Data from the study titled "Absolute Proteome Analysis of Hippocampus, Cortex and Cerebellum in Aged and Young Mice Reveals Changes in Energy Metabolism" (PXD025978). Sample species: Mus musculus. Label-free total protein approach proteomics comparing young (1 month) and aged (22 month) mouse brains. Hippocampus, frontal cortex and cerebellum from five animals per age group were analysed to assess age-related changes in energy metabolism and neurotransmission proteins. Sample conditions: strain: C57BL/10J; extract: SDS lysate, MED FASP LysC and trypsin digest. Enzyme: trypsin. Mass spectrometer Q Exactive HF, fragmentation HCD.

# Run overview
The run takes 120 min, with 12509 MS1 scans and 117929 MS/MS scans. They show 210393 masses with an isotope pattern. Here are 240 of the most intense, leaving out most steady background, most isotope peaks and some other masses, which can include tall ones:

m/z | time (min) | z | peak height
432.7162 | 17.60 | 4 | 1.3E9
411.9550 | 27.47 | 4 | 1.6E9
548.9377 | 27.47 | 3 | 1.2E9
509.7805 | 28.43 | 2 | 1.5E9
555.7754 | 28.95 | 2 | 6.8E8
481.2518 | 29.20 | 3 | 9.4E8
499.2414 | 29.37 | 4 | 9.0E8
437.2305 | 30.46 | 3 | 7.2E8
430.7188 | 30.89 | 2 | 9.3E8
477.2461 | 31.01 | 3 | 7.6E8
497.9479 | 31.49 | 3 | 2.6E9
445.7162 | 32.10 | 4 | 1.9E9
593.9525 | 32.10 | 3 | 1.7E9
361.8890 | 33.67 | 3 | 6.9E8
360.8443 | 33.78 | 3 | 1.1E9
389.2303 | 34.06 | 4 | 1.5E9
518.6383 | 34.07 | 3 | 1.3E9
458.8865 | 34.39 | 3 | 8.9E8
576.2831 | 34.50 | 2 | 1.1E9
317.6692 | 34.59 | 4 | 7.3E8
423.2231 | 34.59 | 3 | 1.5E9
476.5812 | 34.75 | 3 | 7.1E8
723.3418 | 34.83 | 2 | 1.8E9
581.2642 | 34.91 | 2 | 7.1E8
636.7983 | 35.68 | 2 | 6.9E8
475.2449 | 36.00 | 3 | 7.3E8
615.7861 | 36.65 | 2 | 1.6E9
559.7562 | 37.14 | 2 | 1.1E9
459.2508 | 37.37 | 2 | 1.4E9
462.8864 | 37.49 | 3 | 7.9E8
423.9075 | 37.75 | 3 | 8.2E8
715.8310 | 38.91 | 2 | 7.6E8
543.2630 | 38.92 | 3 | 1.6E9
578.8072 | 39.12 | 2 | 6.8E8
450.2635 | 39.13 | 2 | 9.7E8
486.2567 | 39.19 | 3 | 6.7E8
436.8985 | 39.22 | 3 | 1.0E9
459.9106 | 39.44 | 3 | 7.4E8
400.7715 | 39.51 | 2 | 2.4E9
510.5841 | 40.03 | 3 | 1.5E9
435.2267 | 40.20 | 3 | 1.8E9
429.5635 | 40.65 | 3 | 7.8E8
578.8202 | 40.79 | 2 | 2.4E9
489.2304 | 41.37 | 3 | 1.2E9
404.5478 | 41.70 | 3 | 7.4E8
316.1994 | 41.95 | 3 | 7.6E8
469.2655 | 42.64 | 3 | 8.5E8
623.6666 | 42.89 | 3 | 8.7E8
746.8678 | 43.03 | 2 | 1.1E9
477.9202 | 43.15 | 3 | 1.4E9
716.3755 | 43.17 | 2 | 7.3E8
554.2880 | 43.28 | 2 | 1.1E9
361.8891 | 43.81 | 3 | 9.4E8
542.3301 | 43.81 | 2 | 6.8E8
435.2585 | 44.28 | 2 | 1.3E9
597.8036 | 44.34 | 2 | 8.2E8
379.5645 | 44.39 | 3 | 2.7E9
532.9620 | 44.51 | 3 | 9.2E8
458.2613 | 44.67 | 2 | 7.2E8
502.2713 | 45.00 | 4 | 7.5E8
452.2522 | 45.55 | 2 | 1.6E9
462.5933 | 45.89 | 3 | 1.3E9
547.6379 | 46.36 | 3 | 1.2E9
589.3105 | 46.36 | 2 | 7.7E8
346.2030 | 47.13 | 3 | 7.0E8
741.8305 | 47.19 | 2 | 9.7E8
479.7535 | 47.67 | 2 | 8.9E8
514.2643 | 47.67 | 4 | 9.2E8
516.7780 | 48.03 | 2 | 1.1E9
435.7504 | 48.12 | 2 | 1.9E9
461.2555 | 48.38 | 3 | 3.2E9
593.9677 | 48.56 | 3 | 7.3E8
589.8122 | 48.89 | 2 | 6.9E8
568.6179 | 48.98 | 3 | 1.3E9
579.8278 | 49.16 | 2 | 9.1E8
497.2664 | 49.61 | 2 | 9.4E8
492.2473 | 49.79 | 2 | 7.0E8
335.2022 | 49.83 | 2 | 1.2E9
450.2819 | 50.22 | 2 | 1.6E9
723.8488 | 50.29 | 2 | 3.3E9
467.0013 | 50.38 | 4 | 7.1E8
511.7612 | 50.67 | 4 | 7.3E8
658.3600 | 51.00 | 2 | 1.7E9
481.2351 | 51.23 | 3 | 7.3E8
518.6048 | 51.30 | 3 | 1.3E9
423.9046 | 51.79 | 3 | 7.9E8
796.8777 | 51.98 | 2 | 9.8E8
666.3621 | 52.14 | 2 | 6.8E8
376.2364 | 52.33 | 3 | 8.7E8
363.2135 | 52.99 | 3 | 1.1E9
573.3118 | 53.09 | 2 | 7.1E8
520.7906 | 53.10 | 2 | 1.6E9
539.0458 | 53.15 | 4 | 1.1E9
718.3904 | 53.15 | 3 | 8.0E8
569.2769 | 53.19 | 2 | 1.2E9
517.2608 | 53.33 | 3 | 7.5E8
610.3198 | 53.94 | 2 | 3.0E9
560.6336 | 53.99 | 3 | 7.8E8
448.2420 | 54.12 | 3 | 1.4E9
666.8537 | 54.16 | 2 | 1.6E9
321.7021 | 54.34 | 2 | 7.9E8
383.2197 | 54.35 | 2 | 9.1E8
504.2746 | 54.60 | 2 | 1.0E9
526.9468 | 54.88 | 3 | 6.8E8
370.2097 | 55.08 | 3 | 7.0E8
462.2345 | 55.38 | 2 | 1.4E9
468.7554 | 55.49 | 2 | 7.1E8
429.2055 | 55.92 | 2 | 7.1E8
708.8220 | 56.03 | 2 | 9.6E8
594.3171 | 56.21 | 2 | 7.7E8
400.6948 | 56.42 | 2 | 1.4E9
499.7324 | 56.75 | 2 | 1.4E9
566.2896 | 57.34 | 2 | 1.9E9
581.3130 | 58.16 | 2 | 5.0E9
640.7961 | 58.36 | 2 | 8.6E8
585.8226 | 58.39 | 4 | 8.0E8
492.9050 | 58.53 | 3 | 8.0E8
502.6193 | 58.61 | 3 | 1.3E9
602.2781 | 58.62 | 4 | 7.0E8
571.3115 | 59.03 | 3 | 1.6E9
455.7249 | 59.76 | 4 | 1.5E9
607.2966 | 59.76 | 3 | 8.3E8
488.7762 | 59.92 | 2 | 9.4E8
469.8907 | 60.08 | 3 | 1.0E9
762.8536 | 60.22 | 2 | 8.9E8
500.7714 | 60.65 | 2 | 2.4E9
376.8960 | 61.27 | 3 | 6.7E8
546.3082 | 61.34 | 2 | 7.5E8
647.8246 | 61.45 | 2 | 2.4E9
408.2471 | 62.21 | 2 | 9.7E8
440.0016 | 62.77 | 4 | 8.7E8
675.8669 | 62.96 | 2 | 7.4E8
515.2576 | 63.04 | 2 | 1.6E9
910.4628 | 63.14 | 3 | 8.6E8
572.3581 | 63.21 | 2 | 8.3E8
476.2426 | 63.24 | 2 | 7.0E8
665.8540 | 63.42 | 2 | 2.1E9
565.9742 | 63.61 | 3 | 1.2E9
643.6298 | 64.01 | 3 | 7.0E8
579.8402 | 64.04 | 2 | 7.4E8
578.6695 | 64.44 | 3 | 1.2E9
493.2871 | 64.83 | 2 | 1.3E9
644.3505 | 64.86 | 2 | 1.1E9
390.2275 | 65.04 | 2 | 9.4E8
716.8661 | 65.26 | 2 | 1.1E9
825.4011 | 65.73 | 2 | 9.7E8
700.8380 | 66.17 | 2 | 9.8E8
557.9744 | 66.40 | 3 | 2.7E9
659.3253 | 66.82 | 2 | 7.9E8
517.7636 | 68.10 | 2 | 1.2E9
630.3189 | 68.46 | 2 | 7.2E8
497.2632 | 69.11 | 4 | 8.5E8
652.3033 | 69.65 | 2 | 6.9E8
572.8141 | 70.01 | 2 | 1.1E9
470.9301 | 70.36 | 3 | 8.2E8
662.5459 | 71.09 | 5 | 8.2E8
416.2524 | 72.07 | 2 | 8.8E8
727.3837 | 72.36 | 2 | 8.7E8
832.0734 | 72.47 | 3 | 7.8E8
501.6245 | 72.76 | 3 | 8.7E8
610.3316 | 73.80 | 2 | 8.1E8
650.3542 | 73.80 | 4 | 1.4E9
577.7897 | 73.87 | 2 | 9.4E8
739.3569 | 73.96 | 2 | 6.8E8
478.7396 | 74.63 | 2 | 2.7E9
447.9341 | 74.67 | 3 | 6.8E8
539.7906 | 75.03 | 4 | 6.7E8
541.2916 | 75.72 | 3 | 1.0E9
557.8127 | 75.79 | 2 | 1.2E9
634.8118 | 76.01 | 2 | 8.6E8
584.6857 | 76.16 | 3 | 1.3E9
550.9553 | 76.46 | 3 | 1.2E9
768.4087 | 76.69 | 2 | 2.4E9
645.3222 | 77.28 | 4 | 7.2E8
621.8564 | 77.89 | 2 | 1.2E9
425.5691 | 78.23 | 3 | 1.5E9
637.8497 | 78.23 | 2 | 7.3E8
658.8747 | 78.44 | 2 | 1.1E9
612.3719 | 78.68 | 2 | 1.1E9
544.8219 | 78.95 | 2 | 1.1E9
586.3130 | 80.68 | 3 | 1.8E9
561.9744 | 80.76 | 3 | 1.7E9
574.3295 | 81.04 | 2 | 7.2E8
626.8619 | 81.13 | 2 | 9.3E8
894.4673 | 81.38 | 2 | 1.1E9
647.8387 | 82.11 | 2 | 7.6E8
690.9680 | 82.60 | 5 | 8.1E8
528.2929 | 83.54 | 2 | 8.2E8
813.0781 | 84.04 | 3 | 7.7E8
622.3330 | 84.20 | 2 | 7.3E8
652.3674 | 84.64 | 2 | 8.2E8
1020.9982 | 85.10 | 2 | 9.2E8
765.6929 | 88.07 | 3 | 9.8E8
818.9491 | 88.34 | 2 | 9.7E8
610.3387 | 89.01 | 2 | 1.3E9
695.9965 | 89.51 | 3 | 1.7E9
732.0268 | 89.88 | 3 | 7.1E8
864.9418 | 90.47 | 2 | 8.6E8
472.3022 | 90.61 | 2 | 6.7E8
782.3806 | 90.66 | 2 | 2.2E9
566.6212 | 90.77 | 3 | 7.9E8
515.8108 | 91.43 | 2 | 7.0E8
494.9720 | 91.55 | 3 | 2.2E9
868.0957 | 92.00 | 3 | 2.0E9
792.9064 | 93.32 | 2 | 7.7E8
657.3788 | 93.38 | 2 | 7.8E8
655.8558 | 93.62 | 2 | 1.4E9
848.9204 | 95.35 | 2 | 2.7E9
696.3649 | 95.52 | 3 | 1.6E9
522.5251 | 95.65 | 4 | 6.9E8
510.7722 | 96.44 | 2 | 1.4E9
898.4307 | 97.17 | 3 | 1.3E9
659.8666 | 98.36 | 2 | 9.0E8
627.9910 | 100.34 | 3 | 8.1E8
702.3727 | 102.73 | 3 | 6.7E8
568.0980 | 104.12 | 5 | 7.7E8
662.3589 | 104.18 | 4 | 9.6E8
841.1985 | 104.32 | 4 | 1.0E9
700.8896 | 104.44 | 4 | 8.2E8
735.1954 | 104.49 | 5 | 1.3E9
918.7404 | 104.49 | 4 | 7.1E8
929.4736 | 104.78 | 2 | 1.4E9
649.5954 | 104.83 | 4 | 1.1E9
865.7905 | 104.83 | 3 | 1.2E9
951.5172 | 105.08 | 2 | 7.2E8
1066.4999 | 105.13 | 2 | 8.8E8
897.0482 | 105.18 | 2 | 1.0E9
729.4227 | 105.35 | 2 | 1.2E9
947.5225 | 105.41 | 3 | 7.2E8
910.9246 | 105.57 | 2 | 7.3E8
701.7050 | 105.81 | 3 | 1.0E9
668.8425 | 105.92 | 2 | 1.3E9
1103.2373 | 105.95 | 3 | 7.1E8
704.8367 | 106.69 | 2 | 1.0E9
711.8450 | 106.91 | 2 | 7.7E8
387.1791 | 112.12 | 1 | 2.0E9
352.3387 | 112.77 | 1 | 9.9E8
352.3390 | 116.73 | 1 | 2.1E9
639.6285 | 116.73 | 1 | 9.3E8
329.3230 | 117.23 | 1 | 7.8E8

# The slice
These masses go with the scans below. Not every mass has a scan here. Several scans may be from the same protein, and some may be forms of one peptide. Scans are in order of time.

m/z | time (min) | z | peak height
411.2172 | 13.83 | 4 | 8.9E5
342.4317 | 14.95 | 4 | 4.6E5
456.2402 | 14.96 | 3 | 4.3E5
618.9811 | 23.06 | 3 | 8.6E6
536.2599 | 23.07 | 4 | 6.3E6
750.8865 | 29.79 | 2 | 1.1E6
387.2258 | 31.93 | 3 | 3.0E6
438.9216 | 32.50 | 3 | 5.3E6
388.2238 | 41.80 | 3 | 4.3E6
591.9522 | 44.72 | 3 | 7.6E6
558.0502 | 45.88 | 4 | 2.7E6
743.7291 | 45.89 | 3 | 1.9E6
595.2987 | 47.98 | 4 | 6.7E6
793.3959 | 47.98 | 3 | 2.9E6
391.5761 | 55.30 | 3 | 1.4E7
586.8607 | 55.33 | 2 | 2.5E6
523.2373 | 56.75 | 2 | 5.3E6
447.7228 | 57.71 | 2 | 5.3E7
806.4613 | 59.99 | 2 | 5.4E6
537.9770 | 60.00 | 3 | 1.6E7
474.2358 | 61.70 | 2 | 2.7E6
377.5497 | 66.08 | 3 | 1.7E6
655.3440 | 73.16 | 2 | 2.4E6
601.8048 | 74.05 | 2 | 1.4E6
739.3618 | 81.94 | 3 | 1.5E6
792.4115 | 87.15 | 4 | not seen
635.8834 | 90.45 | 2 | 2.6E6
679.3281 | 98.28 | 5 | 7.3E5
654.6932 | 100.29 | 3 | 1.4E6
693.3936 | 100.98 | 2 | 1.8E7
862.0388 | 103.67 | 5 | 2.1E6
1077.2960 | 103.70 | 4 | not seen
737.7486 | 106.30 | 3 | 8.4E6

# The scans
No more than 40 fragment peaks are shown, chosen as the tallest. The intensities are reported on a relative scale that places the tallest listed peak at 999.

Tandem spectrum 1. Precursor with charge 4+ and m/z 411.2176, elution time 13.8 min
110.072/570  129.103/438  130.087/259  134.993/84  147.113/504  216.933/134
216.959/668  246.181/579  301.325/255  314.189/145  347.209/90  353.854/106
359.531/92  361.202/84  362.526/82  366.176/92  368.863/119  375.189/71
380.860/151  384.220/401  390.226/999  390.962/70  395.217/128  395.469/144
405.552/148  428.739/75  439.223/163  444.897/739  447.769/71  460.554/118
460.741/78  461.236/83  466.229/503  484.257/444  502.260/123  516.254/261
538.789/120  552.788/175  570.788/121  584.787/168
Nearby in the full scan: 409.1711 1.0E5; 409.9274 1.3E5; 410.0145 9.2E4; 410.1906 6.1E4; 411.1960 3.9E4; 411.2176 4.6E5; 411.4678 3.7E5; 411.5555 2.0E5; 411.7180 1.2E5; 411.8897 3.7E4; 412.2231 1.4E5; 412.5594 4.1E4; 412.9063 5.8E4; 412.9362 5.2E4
Sequences that fit:
1) RVRENM(+15.99)TQHLDVK: 0.90
Fragment annotation:
110.072: imm(H)
129.103: y1-H2O
130.087: y1-NH3
147.113: y1
246.181: y2
361.202: y3
366.176: int HLD
395.217: precursor-CH4SO(4+)
395.469: precursor-CH4SO(4+) 13C
466.229: b11(3+)
516.254: b8(2+)
584.787: b9(2+)

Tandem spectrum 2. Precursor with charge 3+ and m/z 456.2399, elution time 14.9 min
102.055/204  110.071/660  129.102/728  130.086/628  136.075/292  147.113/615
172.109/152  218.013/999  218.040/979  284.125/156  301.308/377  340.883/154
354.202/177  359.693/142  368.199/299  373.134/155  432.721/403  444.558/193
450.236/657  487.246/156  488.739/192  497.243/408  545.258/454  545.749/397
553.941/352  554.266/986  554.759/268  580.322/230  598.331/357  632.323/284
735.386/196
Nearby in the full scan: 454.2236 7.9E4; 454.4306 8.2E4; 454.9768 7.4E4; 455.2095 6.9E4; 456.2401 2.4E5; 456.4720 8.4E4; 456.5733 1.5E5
Sequences that fit:
1) ELRAQHEENIK: 0.99
Fragment annotation:
102.055: a1
110.071: imm(H)
129.102: y1-H2O
130.086: y1-NH3
147.113: y1
368.199: b6(2+)
373.134: int EEN
432.721: b7(2+)
450.236: precursor-H2O(3+)
497.243: b8(2+)
545.258: b9-H2O(2+)
545.749: b9-NH3(2+)
554.266: b9(2+)
580.322: b5-H2O
598.331: b5
632.323: y5
735.386: b6

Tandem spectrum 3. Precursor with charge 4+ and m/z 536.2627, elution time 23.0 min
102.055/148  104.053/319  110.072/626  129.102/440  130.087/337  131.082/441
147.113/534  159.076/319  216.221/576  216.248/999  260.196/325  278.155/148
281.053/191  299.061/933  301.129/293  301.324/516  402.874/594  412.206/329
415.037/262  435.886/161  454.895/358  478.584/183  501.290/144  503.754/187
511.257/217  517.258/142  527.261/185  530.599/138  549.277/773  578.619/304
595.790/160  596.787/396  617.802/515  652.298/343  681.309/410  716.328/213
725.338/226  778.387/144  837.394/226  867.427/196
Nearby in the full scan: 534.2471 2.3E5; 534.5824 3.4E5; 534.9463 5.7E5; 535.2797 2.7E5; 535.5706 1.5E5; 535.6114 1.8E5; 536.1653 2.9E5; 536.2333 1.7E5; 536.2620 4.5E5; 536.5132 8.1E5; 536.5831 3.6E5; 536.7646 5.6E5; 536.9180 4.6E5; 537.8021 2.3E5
Sequences that fit:
1) TPGQRSRADAGHAGVSANMMK: 0.90
Fragment annotation:
104.053: imm(M)
110.072: imm(H)
129.102: y1-H2O
130.087: y1-NH3
147.113: y1
278.155: y2
412.206: b12(3+)
435.886: b13(3+)
454.895: b14(3+)
549.277: b11(2+)
578.619: b18(3+)
617.802: b12(2+)
681.309: y6
837.394: y8
867.427: b18(2+)

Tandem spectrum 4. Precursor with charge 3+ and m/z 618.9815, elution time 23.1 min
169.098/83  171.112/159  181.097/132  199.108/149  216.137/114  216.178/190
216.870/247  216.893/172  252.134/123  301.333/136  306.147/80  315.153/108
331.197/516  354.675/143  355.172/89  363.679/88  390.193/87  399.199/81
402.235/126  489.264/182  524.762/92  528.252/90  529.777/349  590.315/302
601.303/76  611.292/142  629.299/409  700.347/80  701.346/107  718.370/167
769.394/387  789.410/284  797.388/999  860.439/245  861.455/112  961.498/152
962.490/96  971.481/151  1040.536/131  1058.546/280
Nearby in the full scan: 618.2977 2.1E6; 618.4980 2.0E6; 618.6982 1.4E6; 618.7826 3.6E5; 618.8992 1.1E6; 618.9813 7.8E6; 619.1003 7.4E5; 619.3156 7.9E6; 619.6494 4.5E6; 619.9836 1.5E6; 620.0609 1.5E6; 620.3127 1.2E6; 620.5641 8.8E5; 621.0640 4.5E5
Sequences that fit:
1) ERNQTPAPTAAQTSAPSK: 0.99
Fragment annotation:
169.098: int PA
171.112: int TP-CO
181.097: int TP-H2O
199.108: int TP
216.137: y2-H2O
306.147: b5-H2O(2+)
315.153: b5(2+)
331.197: y3
354.675: b6-H2O(2+)
363.679: b6(2+)
390.193: b7-H2O(2+)
399.199: b7(2+)
402.235: y4
489.264: y5
524.762: b10-H2O(2+)
528.252: b4
529.777: y11(2+)
590.315: y6
601.303: a5
611.292: b5-H2O
629.299: b5
701.346: y7-NH3
718.370: y7
769.394: a7
789.410: y8
797.388: b7
860.439: y9
961.498: y10
1040.536: y11-H2O
1058.546: y11

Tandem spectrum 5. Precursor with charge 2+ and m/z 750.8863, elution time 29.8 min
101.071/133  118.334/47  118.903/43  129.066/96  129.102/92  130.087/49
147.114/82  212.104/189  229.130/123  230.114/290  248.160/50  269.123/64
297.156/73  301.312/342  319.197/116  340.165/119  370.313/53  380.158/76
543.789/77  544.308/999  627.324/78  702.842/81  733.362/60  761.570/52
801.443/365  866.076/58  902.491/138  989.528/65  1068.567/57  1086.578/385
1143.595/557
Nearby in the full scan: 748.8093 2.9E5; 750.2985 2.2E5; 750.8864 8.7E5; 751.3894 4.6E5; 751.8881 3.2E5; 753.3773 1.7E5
Sequences that fit:
1) GATQGPSTGTVPQATK: 0.99
Fragment annotation:
101.071: a2
129.066: b2
129.102: y1-H2O
130.087: y1-NH3
147.114: y1
212.104: b3-H2O
230.114: b3
248.160: y2
297.156: int PQA
319.197: y3
340.165: b4-H2O
543.789: y11(2+)
544.308: y5
627.324: y13-H2O(2+)
801.443: y8
902.491: y9
989.528: y10
1068.567: y11-H2O
1086.578: y11
1143.595: y12

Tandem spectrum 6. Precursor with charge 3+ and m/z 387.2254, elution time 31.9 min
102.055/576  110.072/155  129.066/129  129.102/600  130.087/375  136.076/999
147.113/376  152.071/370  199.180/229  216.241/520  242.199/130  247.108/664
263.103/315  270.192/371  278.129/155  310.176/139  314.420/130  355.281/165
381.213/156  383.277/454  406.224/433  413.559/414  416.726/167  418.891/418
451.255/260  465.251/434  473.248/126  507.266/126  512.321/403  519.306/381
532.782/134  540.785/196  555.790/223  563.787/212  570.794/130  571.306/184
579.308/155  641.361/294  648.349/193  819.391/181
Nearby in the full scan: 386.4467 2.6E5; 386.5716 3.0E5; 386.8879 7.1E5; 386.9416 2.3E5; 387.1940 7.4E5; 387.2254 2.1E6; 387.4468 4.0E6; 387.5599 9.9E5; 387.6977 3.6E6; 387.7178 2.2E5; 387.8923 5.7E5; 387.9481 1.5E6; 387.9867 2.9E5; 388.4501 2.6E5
Sequences that fit:
1) RIIEEICRK: 0.99
Fragment annotation:
102.055: imm(E)
129.102: y1-H2O
130.087: y1-NH3
147.113: y1
242.199: a2
270.192: b2
355.281: a3
383.277: b3
406.224: y3
512.321: b4
519.306: y4
641.361: b5
648.349: y5

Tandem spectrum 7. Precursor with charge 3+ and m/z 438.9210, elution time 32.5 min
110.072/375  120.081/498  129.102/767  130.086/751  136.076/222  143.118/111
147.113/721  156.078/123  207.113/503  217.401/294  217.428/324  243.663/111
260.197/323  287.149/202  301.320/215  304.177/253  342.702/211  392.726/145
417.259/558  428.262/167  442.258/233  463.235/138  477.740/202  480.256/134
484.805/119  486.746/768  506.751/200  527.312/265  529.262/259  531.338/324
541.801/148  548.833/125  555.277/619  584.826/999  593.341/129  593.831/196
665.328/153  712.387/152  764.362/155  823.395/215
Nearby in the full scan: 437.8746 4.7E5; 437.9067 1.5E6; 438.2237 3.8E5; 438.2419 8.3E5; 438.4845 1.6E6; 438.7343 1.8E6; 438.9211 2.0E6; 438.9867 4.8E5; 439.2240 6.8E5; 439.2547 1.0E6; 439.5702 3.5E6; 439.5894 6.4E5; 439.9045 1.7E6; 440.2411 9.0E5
Sequences that fit:
1) RAERIASVLGDK: 0.90
Fragment annotation:
129.102: y1-H2O
130.086: y1-NH3
147.113: y1
392.726: b7(2+)
428.262: int RIAS
442.258: b8(2+)
527.312: b10(2+)
584.826: b11(2+)

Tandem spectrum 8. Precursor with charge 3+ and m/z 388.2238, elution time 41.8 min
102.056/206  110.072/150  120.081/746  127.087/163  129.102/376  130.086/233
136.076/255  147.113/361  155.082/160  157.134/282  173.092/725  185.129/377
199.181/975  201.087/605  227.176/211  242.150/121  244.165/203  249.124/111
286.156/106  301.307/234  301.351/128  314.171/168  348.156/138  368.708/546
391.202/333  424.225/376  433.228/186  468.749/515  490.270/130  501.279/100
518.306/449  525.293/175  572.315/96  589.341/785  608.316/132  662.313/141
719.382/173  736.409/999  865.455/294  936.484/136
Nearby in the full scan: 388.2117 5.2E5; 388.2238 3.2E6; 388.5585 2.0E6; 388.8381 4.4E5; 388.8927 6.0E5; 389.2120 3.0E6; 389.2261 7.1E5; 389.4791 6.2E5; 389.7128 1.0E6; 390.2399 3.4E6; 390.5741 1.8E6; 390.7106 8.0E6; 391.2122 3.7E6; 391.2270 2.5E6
Sequences that fit:
1) LLAEFASRQK: 0.99
Fragment annotation:
102.056: imm(E)
120.081: imm(F)
129.102: y1-H2O
130.086: y1-NH3
147.113: y1
157.134: int LA-CO
173.092: int AE-CO
185.129: int LA
199.181: a2
201.087: int AE
227.176: b2
314.171: int LAE
348.156: int AEF
368.708: y6(2+)
424.225: y7-H2O(2+)
433.228: y7(2+)
468.749: y8(2+)
501.279: y4-NH3
518.306: y4
525.293: y9(2+)
572.315: y5-NH3
589.341: y5
719.382: y6-NH3
736.409: y6
865.455: y7
936.484: y8

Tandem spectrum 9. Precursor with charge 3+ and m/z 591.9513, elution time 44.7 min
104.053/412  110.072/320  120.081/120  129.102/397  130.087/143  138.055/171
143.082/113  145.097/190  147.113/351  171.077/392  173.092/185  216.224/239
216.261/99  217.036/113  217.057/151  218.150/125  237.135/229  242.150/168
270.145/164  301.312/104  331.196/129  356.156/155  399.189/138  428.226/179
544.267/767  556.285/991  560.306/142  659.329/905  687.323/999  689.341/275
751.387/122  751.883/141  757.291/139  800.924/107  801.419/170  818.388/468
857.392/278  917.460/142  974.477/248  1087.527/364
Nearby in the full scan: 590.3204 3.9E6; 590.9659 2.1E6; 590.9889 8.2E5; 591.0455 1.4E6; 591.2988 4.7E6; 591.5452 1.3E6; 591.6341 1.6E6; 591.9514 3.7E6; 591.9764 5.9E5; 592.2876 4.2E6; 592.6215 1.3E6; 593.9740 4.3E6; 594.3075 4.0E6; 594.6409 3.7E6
Sequences that fit:
1) RVGDAGMP(+15.99)GVEENDLAK: 0.99
Fragment annotation:
104.053: imm(M)
120.081: b2-NH3(2+)
129.102: y1-H2O
130.087: y1-NH3
143.082: int P(+15.99)G-CO
147.113: y1
171.077: int P(+15.99)G
218.150: y2
270.145: int P(+15.99)GV
399.189: int P(+15.99)GVE
428.226: b4
544.267: y10(2+)
556.285: b6
560.306: y5
659.329: a7
687.323: b7
689.341: y6
818.388: y7
857.392: b9
917.460: y8
974.477: y9
1087.527: y10

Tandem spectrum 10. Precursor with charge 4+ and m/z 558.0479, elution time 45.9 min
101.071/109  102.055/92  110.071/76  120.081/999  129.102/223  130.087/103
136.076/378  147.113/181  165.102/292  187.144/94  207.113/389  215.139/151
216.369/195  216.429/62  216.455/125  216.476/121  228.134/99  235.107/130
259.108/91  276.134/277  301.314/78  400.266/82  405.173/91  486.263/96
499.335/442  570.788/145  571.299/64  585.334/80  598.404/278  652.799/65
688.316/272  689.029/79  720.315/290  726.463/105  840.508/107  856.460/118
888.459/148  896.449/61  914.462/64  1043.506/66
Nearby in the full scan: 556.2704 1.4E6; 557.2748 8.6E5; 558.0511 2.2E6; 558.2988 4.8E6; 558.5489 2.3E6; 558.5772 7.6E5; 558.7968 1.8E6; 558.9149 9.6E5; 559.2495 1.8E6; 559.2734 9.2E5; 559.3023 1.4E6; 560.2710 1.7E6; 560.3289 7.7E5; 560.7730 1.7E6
Sequences that fit:
1) FQEIINRSNSEANQVVRPK: 0.99
Fragment annotation:
101.071: imm(Q)
102.055: imm(E)
120.081: imm(F)
129.102: y1-H2O
130.087: y1-NH3
147.113: y1
228.134: int IN
259.108: b2-NH3
276.134: b2
400.266: y3
405.173: b3
499.335: y4
598.404: y5
726.463: y6
840.508: y7
856.460: y15(2+)

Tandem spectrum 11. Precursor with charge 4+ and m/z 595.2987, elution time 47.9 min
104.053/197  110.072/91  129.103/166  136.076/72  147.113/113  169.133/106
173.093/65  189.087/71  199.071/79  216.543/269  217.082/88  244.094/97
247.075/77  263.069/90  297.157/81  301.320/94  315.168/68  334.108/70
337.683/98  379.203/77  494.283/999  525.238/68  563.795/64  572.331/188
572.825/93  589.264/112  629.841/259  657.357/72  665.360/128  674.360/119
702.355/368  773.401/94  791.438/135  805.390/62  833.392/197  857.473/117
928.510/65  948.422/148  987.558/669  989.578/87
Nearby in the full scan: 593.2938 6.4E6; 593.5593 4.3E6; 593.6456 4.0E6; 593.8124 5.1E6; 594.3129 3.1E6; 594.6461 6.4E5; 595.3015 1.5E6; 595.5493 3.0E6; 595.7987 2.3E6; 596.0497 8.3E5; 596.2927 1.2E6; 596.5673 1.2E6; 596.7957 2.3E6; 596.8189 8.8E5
Sequences that fit:
1) GSNRSSLMDTADGVPVNSRVSTK: 0.90
Fragment annotation:
104.053: imm(M)
129.103: y1-H2O
147.113: y1
173.093: int TA
189.087: int ST
199.071: int DT-H2O
217.082: int DT
244.094: int ADG
247.075: int MD
494.283: y9(2+)
525.238: b10(2+)
572.331: y11(2+)
589.264: b6
629.841: y12(2+)
665.360: y13(2+)
674.360: a7
702.355: b7
773.401: y15(2+)
791.438: y7
833.392: b8
948.422: b9
987.558: y9

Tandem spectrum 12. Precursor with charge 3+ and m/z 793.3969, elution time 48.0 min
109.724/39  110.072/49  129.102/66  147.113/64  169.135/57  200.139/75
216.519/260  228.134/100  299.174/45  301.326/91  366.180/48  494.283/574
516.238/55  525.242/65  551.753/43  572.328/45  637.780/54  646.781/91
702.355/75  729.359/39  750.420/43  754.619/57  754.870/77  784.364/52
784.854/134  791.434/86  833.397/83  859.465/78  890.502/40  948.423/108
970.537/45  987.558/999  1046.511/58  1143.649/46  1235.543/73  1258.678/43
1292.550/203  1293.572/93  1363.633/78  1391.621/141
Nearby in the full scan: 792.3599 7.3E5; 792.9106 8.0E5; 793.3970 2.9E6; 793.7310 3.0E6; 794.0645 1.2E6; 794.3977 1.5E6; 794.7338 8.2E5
The same neutral mass as scan 11, at another charge and at about the same time. Shared peaks include that scan's b8, b9, b10(2+), y1, y7, y9, y9(2+) and y11(2+).
Sequences that fit:
1) GSNRSSLMDTADGVPVNSRVSTK: 0.99
Fragment annotation:
129.102: y1-H2O
147.113: y1
494.283: y9(2+)
516.238: b10-H2O(2+)
525.242: b10(2+)
551.753: b11-H2O(2+)
572.328: y11(2+)
637.780: b13-H2O(2+)
646.781: b13(2+)
702.355: b7
791.434: y7
833.397: b8
890.502: y8
948.423: b9
970.537: y9-NH3
987.558: y9
1143.649: y11
1235.543: b12
1258.678: y12
1292.550: b13
1363.633: a14
1391.621: b14

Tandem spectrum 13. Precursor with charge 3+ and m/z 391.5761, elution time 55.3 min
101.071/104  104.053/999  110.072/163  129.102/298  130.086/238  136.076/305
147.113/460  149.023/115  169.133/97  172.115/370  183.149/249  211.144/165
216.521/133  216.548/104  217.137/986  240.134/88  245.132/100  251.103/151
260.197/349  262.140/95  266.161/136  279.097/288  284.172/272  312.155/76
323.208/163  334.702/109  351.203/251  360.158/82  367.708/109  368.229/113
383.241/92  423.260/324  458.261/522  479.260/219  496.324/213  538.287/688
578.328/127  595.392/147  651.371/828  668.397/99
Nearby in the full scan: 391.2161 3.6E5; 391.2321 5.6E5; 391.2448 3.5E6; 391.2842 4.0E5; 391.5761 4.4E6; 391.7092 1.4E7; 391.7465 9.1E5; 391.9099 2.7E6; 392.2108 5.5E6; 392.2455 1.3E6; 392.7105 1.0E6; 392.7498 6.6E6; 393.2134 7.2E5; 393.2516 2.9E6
Sequences that fit:
1) PGPVQVVLVHK: 0.99
Fragment annotation:
101.071: imm(Q)
110.072: imm(H)
129.102: y1-H2O
130.086: y1-NH3
147.113: y1
266.161: y2-H2O
284.172: y2
323.208: a4
351.203: b4
383.241: y3
479.260: b5
496.324: y4
578.328: b6
595.392: y5

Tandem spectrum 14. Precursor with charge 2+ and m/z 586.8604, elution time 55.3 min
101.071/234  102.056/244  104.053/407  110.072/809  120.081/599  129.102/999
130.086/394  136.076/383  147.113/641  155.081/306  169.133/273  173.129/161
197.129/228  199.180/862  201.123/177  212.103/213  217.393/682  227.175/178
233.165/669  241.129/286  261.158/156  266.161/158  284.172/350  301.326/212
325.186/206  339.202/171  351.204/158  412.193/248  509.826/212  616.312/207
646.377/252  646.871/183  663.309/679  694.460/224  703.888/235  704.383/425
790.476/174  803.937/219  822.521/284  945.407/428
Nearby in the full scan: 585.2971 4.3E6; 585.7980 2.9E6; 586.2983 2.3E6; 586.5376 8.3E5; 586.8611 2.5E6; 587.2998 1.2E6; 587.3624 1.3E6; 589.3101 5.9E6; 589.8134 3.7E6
Same neutral mass as scan 13, in a different charge state and at about the same time. Recurring here: that scan's b4, y1 and y2.
Sequences that fit:
1) PGPVQVVLVHK: 0.99
Fragment annotation:
101.071: imm(Q)
110.072: imm(H)
129.102: y1-H2O
130.086: y1-NH3
147.113: y1
155.081: b2
266.161: y2-H2O
284.172: y2
325.186: int PVQ
351.204: b4
509.826: y9(2+)
694.460: y6
790.476: b8
822.521: y7

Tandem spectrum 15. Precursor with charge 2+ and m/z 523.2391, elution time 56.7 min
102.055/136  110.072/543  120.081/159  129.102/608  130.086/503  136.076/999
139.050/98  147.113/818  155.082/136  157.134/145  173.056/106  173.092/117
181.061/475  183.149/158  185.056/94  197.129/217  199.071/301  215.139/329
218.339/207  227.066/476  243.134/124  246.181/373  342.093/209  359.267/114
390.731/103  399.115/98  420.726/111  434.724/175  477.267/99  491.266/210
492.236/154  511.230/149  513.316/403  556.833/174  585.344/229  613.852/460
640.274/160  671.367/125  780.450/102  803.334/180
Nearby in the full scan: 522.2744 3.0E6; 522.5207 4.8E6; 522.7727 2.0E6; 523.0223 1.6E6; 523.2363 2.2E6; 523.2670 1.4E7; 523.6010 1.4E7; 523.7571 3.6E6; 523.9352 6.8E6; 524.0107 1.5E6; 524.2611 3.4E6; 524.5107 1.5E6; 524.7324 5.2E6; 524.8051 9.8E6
Sequences that fit:
1) ELYENFCK: 0.98
Fragment annotation:
102.055: a1
120.081: imm(F)
129.102: y1-H2O
130.086: y1-NH3
136.076: imm(Y)
147.113: y1
215.139: a2
243.134: b2
511.230: y4
640.274: y5
803.334: y6

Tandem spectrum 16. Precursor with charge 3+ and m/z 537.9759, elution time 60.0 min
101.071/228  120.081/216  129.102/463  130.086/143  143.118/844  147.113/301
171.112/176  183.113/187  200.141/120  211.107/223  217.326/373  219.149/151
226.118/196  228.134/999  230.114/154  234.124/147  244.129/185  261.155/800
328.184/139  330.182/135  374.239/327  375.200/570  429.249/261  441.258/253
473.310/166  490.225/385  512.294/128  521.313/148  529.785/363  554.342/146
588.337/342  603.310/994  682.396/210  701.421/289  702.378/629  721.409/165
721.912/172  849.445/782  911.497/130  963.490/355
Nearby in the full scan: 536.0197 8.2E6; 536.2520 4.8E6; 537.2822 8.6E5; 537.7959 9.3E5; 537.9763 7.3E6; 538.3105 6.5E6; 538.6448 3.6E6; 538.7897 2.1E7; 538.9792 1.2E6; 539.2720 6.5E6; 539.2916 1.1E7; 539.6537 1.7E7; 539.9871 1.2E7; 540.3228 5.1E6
Sequences that fit:
1) GLNRIQTQIDVINK: 0.99
Fragment annotation:
101.071: imm(Q)
129.102: y1-H2O
130.086: y1-NH3
143.118: a2
147.113: y1
171.112: b2
244.129: y2-NH3
261.155: y2
328.184: int IDV
374.239: y3
441.258: b4
473.310: y4
512.294: int NRIQ
554.342: b5
588.337: y5
682.396: b6
701.421: y6
721.409: y12(2+)
721.912: y12(2+) 13C
911.497: b8
Probably co-isolated: INFVIDNNK (2+), giving b2 228.134, b3 375.200, y4 490.225, y5 603.310, b6 702.378, y7 849.445, y8 963.490

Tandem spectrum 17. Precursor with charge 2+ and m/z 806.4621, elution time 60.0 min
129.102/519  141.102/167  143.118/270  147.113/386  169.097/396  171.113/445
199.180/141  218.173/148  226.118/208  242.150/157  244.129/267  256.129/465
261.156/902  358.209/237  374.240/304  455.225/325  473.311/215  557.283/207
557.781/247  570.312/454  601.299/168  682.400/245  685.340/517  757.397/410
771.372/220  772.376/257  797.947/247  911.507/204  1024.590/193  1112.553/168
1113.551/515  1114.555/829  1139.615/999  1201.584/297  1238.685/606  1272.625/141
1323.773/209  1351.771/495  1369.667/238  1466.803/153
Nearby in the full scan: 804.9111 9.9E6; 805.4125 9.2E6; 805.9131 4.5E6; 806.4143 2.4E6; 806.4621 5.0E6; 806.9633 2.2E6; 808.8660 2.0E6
The same neutral mass as scan 16, in a different charge state and at about the same time. Recurring here: that scan's b2, b6, b8, y1, y2, y3 and y4.
Sequences that fit:
1) GLNRIQTQIDVINK: 0.99
Fragment annotation:
129.102: y1-H2O
143.118: a2
147.113: y1
171.113: b2
244.129: y2-NH3
261.156: y2
374.240: y3
473.311: y4
570.312: b10(2+)
682.400: b6
797.947: precursor-NH3(2+)
911.507: b8
1024.590: b9
1139.615: b10
1238.685: b11
1323.773: a12
1351.771: b12
Probably co-isolated: GIAPASPMLGNAGNPNK (2+), giving b3 242.150, y3 358.209, y8 771.372, y11 1112.553

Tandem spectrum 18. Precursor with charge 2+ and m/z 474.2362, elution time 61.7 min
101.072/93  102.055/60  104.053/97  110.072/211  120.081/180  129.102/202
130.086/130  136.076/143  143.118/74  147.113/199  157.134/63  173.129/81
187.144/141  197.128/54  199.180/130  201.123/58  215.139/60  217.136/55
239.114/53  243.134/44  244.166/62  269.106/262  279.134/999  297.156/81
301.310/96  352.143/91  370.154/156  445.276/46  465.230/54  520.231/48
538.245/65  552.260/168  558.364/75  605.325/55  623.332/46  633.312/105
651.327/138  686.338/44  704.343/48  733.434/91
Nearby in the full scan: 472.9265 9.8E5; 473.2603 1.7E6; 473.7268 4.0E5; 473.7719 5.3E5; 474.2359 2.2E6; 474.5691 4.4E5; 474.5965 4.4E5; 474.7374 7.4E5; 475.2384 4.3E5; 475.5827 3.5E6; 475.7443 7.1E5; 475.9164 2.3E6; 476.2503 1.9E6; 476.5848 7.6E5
Sequences that fit:
1) MHTISVPY: 0.95
Fragment annotation:
104.053: imm(M)
110.072: imm(H)
136.076: imm(Y)
173.129: int IS-CO
187.144: int TI-CO
197.128: int VP
201.123: int IS
215.139: int TI
239.114: int HT
269.106: b2
279.134: y2
352.143: b3-H2O
370.154: b3
465.230: y4
552.260: b5-H2O
651.327: b6-H2O

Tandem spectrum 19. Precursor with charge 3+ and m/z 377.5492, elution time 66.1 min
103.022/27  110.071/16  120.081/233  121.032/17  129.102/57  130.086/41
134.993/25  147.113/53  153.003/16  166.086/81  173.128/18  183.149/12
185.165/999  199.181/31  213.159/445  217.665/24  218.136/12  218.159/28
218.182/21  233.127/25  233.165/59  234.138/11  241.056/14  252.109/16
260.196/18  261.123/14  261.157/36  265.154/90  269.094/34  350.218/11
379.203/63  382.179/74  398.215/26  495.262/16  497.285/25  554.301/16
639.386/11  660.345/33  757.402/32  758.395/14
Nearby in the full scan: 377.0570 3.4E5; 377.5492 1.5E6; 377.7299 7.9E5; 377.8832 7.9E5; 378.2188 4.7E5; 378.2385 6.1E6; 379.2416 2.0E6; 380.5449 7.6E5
Sequences that fit:
1) FLLPYVHNK: 0.99
Fragment annotation:
110.071: imm(H)
120.081: imm(F)
129.102: y1-H2O
130.086: y1-NH3
147.113: y1
233.165: a2
261.157: b2
379.203: y6(2+)
398.215: y3
497.285: y4
660.345: y5
757.402: y6

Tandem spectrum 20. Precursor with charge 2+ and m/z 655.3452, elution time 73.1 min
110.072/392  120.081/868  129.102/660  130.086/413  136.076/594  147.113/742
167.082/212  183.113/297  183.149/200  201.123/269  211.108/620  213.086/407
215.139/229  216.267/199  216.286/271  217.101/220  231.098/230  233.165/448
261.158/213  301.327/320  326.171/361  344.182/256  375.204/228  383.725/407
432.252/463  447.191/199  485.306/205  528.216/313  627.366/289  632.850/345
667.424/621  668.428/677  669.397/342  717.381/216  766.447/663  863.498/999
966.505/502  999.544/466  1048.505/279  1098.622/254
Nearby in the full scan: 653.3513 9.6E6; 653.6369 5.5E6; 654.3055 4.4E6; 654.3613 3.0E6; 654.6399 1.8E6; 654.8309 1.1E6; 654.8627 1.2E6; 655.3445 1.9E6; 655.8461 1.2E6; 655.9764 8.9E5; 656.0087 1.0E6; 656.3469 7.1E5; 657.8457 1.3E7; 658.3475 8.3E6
Sequences that fit:
1) (+42.01)-STICPPPSPAVAK: 0.99
Fragment annotation:
129.102: y1-H2O
130.086: y1-NH3
147.113: y1
201.123: y2-NH3
213.086: b2-H2O
215.139: int TI
217.101: int IC
231.098: b2
326.171: b3-H2O
344.182: b3
383.725: y8(2+)
432.252: y9(2+)
447.191: b4
485.306: y5
669.397: y7
766.447: y8
863.498: y9
966.505: y10

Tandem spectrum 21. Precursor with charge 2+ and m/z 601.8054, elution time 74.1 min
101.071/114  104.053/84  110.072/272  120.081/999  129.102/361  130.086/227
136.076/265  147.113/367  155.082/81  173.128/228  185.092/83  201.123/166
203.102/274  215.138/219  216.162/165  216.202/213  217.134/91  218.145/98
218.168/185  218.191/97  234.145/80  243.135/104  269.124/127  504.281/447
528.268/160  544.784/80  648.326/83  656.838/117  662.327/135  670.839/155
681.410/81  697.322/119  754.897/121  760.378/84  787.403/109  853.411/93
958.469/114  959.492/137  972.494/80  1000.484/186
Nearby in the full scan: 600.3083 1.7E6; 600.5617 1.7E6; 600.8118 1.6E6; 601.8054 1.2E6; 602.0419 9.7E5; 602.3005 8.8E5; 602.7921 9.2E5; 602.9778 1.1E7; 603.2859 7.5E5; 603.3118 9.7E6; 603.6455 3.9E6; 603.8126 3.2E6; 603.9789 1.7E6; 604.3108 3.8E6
Sequences that fit:
1) FPGNPWPPYK: 0.99
Fragment annotation:
120.081: imm(F)
129.102: y1-H2O
130.086: y1-NH3
136.076: imm(Y)
147.113: y1
217.134: a2
269.124: int PGN
504.281: y4
528.268: y9(2+)
958.469: y8

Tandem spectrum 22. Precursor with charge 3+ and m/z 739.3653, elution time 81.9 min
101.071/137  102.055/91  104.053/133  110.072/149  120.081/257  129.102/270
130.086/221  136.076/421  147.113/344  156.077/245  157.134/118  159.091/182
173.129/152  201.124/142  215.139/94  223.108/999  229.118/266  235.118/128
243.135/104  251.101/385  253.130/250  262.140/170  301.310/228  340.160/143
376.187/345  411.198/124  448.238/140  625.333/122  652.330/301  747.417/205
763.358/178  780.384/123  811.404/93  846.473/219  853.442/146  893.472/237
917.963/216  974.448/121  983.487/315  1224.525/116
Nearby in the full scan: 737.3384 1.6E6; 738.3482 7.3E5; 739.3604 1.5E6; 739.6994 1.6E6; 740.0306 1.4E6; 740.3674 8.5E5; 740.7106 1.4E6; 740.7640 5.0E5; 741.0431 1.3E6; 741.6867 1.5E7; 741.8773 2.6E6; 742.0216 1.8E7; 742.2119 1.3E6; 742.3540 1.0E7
Sequences that fit:
1) SYMESLRNDQVLQGFSVDK: 0.90
Fragment annotation:
101.071: imm(Q)
102.055: imm(E)
104.053: imm(M)
120.081: imm(F)
129.102: y1-H2O
130.086: y1-NH3
136.076: imm(Y)
147.113: y1
173.129: int SL-CO
201.124: int SL
223.108: a2
251.101: b2
262.140: y2
448.238: y4
652.330: y6
763.358: y7-NH3
780.384: y7
853.442: y15(2+)
893.472: y8
917.963: y16(2+)
983.487: y17(2+)
1224.525: b10

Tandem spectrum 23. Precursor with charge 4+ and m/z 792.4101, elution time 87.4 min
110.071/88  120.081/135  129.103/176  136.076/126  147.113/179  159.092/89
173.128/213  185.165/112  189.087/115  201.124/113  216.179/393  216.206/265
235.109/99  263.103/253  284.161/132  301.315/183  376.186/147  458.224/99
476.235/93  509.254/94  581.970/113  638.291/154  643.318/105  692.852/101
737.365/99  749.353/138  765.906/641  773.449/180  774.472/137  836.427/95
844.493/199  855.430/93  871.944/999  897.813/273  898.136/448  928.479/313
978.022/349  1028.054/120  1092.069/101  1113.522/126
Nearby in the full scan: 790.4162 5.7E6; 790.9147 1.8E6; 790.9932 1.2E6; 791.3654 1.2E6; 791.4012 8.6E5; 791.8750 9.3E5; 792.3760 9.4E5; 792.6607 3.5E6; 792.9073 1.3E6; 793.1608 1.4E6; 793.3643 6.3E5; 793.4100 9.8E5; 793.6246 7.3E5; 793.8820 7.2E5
Sequences that fit:
1) TSLSSPPWQEVVLPDPVEETRHHAEVVK: 0.90
Fragment annotation:
110.071: imm(H)
129.103: y1-H2O
147.113: y1
159.092: imm(W)
173.128: y3(2+)
189.087: b2
201.124: int SL
284.161: b3-H2O
458.224: b5-H2O
476.235: b5
509.254: int PPWQ
638.291: int PPWQE
737.365: int PPWQEV
765.906: y13(2+)
871.944: y15(2+)
897.813: y23(3+)
928.479: y16(2+)
978.022: y17(2+)
1092.069: y19(2+)
1113.522: b10

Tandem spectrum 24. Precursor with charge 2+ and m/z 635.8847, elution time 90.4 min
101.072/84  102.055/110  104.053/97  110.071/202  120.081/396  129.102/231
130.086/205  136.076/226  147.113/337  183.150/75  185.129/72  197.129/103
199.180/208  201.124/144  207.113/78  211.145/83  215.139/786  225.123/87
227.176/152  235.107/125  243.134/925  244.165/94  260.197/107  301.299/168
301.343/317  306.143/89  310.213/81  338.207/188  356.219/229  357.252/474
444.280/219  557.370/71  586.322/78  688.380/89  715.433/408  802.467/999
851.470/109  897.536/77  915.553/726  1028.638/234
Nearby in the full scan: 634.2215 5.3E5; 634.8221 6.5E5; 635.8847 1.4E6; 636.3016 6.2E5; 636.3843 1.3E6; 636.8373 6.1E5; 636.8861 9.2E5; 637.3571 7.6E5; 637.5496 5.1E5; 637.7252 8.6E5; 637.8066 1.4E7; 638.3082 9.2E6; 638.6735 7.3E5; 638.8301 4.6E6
Sequences that fit:
1) ELILSGTLSPIK: 0.99
Fragment annotation:
102.055: a1
129.102: y1-H2O
130.086: y1-NH3
147.113: y1
183.150: int PI-CO
199.180: int LI-CO
201.124: int LS
211.145: int PI
215.139: a2
225.123: b2-H2O
227.176: int LI
243.134: b2
260.197: y2
338.207: b3-H2O
356.219: b3
357.252: y3
444.280: y4
557.370: y5
715.433: y7
802.467: y8
897.536: y9-H2O
915.553: y9
1028.638: y10

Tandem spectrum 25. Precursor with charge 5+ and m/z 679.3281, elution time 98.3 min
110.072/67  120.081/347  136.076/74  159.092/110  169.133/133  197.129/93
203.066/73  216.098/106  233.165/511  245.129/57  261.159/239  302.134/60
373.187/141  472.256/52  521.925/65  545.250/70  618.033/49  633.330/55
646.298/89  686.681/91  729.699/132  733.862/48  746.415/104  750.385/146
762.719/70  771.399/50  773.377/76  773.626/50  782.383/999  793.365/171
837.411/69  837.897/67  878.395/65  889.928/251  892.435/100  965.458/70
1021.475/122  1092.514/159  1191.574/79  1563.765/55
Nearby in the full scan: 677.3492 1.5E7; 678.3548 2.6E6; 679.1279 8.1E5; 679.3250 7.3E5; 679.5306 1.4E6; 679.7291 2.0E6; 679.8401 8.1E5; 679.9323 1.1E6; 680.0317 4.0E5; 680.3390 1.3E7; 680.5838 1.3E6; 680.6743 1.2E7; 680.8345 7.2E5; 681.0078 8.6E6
Sequences that fit:
1) SDVPVYDGSWVEWYMRAQPEHIISEGRGK picked at isotope +1: 0.85
2) something unlisted: 0.15
Fragment annotation:
110.072: imm(H)
136.076: imm(Y)
159.092: imm(W)
203.066: b2
302.134: b3
633.330: y6
686.681: y17(3+)
729.699: y18(3+)
746.415: y7
762.719: y19(3+)
965.458: y24(3+)

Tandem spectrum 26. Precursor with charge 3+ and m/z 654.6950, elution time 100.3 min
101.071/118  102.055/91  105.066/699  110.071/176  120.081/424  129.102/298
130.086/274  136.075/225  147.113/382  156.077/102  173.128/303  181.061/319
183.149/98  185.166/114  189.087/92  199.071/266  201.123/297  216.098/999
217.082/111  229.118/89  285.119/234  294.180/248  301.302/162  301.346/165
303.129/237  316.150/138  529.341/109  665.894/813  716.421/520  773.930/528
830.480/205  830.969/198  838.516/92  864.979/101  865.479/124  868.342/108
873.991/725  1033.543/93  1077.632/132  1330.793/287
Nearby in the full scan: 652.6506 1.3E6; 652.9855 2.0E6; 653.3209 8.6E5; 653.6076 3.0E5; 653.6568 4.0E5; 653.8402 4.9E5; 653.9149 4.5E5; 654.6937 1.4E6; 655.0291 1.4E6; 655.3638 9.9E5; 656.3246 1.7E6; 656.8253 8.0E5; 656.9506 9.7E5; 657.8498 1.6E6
Sequences that fit:
1) SQSIDTPGVISRVSQLFK: 0.90
Fragment annotation:
101.071: imm(Q)
120.081: imm(F)
129.102: y1-H2O
130.086: y1-NH3
147.113: y1
173.128: int SI-CO
189.087: int DT-CO
199.071: b2-NH3
201.123: int SI
216.098: b2
217.082: int DT
229.118: int ID
285.119: b3-H2O
294.180: y2
303.129: b3
316.150: int SID
665.894: y12(2+)
716.421: y13(2+)
773.930: y14(2+)
830.480: y15(2+)
864.979: y16-H2O(2+)
865.479: y16-NH3(2+)
873.991: y16(2+)
1077.632: y9
1330.793: y12

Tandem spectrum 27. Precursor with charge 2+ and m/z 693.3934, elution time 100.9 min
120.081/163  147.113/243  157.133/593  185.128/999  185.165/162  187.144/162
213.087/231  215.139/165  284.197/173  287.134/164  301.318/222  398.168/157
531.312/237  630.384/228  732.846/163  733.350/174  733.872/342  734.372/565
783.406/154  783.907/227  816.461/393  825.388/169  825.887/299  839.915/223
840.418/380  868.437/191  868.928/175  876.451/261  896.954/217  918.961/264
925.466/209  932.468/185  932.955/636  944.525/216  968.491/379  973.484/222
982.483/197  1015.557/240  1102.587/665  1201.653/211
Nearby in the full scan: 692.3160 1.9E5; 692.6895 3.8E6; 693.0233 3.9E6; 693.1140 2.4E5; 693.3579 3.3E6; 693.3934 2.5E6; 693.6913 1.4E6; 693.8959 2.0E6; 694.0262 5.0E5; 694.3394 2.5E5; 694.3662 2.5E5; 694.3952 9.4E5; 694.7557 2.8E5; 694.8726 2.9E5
Sequences that fit:
1) ALVSAQWVAEALK: 0.99
Fragment annotation:
147.113: y1
157.133: a2
185.128: b2
284.197: b3
287.134: int SAQ
531.312: y5
630.384: y6
816.461: y7
944.525: y8
1015.557: y9
1102.587: y10
1201.653: y11

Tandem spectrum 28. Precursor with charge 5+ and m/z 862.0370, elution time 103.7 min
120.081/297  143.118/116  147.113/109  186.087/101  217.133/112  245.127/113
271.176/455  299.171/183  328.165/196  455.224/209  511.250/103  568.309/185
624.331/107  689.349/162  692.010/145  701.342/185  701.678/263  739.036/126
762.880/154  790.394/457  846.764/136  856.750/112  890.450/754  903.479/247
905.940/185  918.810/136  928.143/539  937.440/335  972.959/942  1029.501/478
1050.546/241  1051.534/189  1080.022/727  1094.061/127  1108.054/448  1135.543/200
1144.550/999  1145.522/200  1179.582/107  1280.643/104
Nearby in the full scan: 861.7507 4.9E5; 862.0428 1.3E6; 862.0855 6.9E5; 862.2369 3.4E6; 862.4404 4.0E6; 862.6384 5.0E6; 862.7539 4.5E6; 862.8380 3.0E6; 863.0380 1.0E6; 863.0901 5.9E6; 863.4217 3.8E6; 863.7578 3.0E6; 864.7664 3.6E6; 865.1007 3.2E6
Sequences that fit:
1) AAGRFQGTQPEPRDGIEPGHIPGSVNIPFTEFLTNEGLEK: 0.90
Fragment annotation:
120.081: imm(F)
147.113: y1
455.224: int PGSVN
568.309: int PGSVNI
689.349: y6
701.342: b20(3+)
701.678: b20(3+) 13C
739.036: b21(3+)
762.880: y13(2+)
790.394: y7
890.450: b26(3+)
903.479: y8
905.940: b17(2+)
928.143: b27(3+)
1050.546: y9
1094.061: y20-H2O(2+)
1108.054: b21(2+)
1179.582: y10
1280.643: y11

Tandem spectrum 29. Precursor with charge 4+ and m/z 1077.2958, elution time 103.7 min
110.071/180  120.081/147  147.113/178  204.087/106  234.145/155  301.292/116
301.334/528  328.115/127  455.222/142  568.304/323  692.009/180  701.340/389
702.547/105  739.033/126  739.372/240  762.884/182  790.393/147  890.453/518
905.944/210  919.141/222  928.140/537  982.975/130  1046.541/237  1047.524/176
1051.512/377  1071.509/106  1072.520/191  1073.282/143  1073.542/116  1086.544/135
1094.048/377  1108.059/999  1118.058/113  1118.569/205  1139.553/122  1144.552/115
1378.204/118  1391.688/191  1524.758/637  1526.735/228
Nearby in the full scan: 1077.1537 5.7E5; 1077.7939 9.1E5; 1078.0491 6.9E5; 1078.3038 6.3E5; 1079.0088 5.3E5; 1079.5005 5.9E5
Same neutral mass as scan 28, in a different charge state and at about the same time. The peaks in common include that scan's b20(3+), b21(2+), b21(3+), b26(3+), b27(3+), y1, y7 and y13(2+).
Sequences that fit:
1) AAGRFQGTQPEPRDGIEPGHIPGSVNIPFTEFLTNEGLEK: 0.60
2) something unlisted: 0.40
Fragment annotation:
110.071: imm(H)
120.081: imm(F)
147.113: y1
455.222: int PGSVN
701.340: b20(3+)
739.033: b21(3+)
739.372: b21(3+) 13C
762.884: y13(2+)
790.393: y7
890.453: b26(3+)
905.944: b17(2+)
928.140: b27(3+)
982.975: b19(2+)
1046.541: y19(2+)
1051.512: b20(2+)
1108.059: b21(2+)
1391.688: b27(2+)
1524.758: y13

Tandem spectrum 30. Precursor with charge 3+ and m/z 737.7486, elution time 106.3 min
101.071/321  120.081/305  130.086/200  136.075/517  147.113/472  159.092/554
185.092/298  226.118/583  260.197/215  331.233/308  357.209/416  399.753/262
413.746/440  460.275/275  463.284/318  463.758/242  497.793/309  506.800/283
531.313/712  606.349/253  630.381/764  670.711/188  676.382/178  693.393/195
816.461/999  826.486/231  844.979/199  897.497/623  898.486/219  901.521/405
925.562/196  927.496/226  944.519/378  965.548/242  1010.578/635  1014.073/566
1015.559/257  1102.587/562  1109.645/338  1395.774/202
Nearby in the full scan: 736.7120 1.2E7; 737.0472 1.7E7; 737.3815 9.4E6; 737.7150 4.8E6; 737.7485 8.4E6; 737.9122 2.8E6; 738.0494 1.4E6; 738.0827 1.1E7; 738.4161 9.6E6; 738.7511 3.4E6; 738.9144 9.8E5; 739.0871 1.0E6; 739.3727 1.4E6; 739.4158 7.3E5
Relative to scan 27, this peptide measures about 825.45 Da heavier. Recurring here: scan 27's y1, y5, y6, y7, y8, y9 and y10. Moved by the same mass: that scan's b2 to 1010.578 (b9 here), b3 to 1109.645 (b10 here).
Sequences that fit:
1) (+42.01)-AAPQLFRALVSAQWVAEALK: 0.99
Fragment annotation:
101.071: imm(Q)
120.081: imm(F)
130.086: y1-NH3
147.113: y1
159.092: imm(W)
185.092: b2
226.118: int PQ
260.197: y2
331.233: y3
460.275: y4
463.758: y8-H2O(2+)
531.313: y5
630.381: y6
676.382: y18(3+)
693.393: y13(2+)
816.461: y7
844.979: y15(2+)
897.497: b8
901.521: y16(2+)
927.496: y8-NH3
944.519: y8
965.548: y17(2+)
1010.578: b9
1014.073: y18(2+)
1015.559: y9
1102.587: y10
1109.645: b10
1395.774: b13

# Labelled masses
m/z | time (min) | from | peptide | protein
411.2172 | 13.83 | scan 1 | RVRENM(+15.99)TQHLDVK | Atp2b4
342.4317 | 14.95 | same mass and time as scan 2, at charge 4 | ELRAQHEENIK | Golm2
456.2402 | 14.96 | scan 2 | ELRAQHEENIK | Golm2
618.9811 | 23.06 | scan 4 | ERNQTPAPTAAQTSAPSK | Dip2b
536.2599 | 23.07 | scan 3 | TPGQRSRADAGHAGVSANMMK | Spin1
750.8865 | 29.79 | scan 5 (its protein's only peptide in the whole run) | GATQGPSTGTVPQATK | Znf830 (rests on one peptide)
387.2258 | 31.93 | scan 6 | RIIEEICRK | Ubr3
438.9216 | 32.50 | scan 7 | RAERIASVLGDK | Dip2b
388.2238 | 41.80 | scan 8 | LLAEFASRQK | Ubr3
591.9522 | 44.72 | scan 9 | RVGDAGMP(+15.99)GVEENDLAK | Golm2
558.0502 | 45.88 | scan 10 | FQEIINRSNSEANQVVRPK | Ubr3
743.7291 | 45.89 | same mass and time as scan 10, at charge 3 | FQEIINRSNSEANQVVRPK | Ubr3
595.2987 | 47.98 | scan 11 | GSNRSSLMDTADGVPVNSRVSTK | Dip2b
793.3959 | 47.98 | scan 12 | GSNRSSLMDTADGVPVNSRVSTK | Dip2b
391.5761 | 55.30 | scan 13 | PGPVQVVLVHK | Atl3
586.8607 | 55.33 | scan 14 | PGPVQVVLVHK | Atl3
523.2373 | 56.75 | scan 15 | ELYENFCK | Atl3
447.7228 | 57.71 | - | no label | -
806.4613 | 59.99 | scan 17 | GLNRIQTQIDVINK | Atp2b4
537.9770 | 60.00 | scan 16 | GLNRIQTQIDVINK | Atp2b4
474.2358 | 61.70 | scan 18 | MHTISVPY | Dip2b
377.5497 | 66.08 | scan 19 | FLLPYVHNK | Ptar1
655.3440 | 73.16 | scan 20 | (+42.01)-STICPPPSPAVAK | C9orf72
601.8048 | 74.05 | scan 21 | FPGNPWPPYK | Ubr3
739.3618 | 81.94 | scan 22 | SYMESLRNDQVLQGFSVDK | Ubr3
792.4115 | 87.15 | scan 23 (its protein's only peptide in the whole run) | TSLSSPPWQEVVLPDPVEETRHHAEVVK | Mrpl21 (rests on one peptide)
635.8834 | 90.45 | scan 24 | ELILSGTLSPIK | Ptar1
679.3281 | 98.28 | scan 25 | SDVPVYDGSWVEWYMRAQPEHIISEGRGK picked at isotope +1 | Mpst
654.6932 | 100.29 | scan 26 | SQSIDTPGVISRVSQLFK | Sin3a
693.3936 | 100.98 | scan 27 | ALVSAQWVAEALK | Mpst
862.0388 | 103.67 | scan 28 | AAGRFQGTQPEPRDGIEPGHIPGSVNIPFTEFLTNEGLEK | Mpst
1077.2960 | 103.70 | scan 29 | AAGRFQGTQPEPRDGIEPGHIPGSVNIPFTEFLTNEGLEK (uncertain) | Mpst, if the peptide is right
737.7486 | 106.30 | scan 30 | (+42.01)-AAPQLFRALVSAQWVAEALK | Mpst

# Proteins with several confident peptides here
- Scans 1, 16 and 17: 2 peptides of Calcium-transporting ATPase (Atp2b4, E9Q828). These scans cover residues 1097-1110 and 1119-1131 of its 1172 residues.
- Scans 2 and 9: 2 peptides of Protein GOLM2 (Golm2, Q6P2L7). These scans cover residues 171-181 and 244-260 of its 435 residues.
- Scans 4, 7, 11, 12 and 18: 4 peptides of Disco-interacting protein 2 homolog B (Dip2b, Q3UH60). These scans cover residues 66-83, 251-273, 577-584 and 1027-1038 of its 1574 residues.
- Scans 6, 8, 10, 21 and 22: 5 peptides of E3 ubiquitin-protein ligase UBR3 (Ubr3, Q5U430). These scans cover residues 895-904, 1046-1064, 1151-1159, 1193-1202 and 1337-1355 of its 1889 residues.
- Scans 13, 14 and 15: 2 peptides of Atlastin-3 (Atl3, Q91YH5). These scans cover residues 24-34 and 423-430 of its 541 residues.
- Scans 19 and 24: 2 peptides of Protein prenyltransferase alpha subunit repeat containing 1 (Ptar1, A0A494B9V8). These scans cover residues 63-71 and 110-121 of its 424 residues.
- Scans 25, 27, 28 and 30: 4 peptides of 3-mercaptopyruvate sulfurtransferase (Mpst, Q99J99). These scans cover residues 2-21, 185-224 and 267-295 of its 297 residues. Scan 29 may belong here too.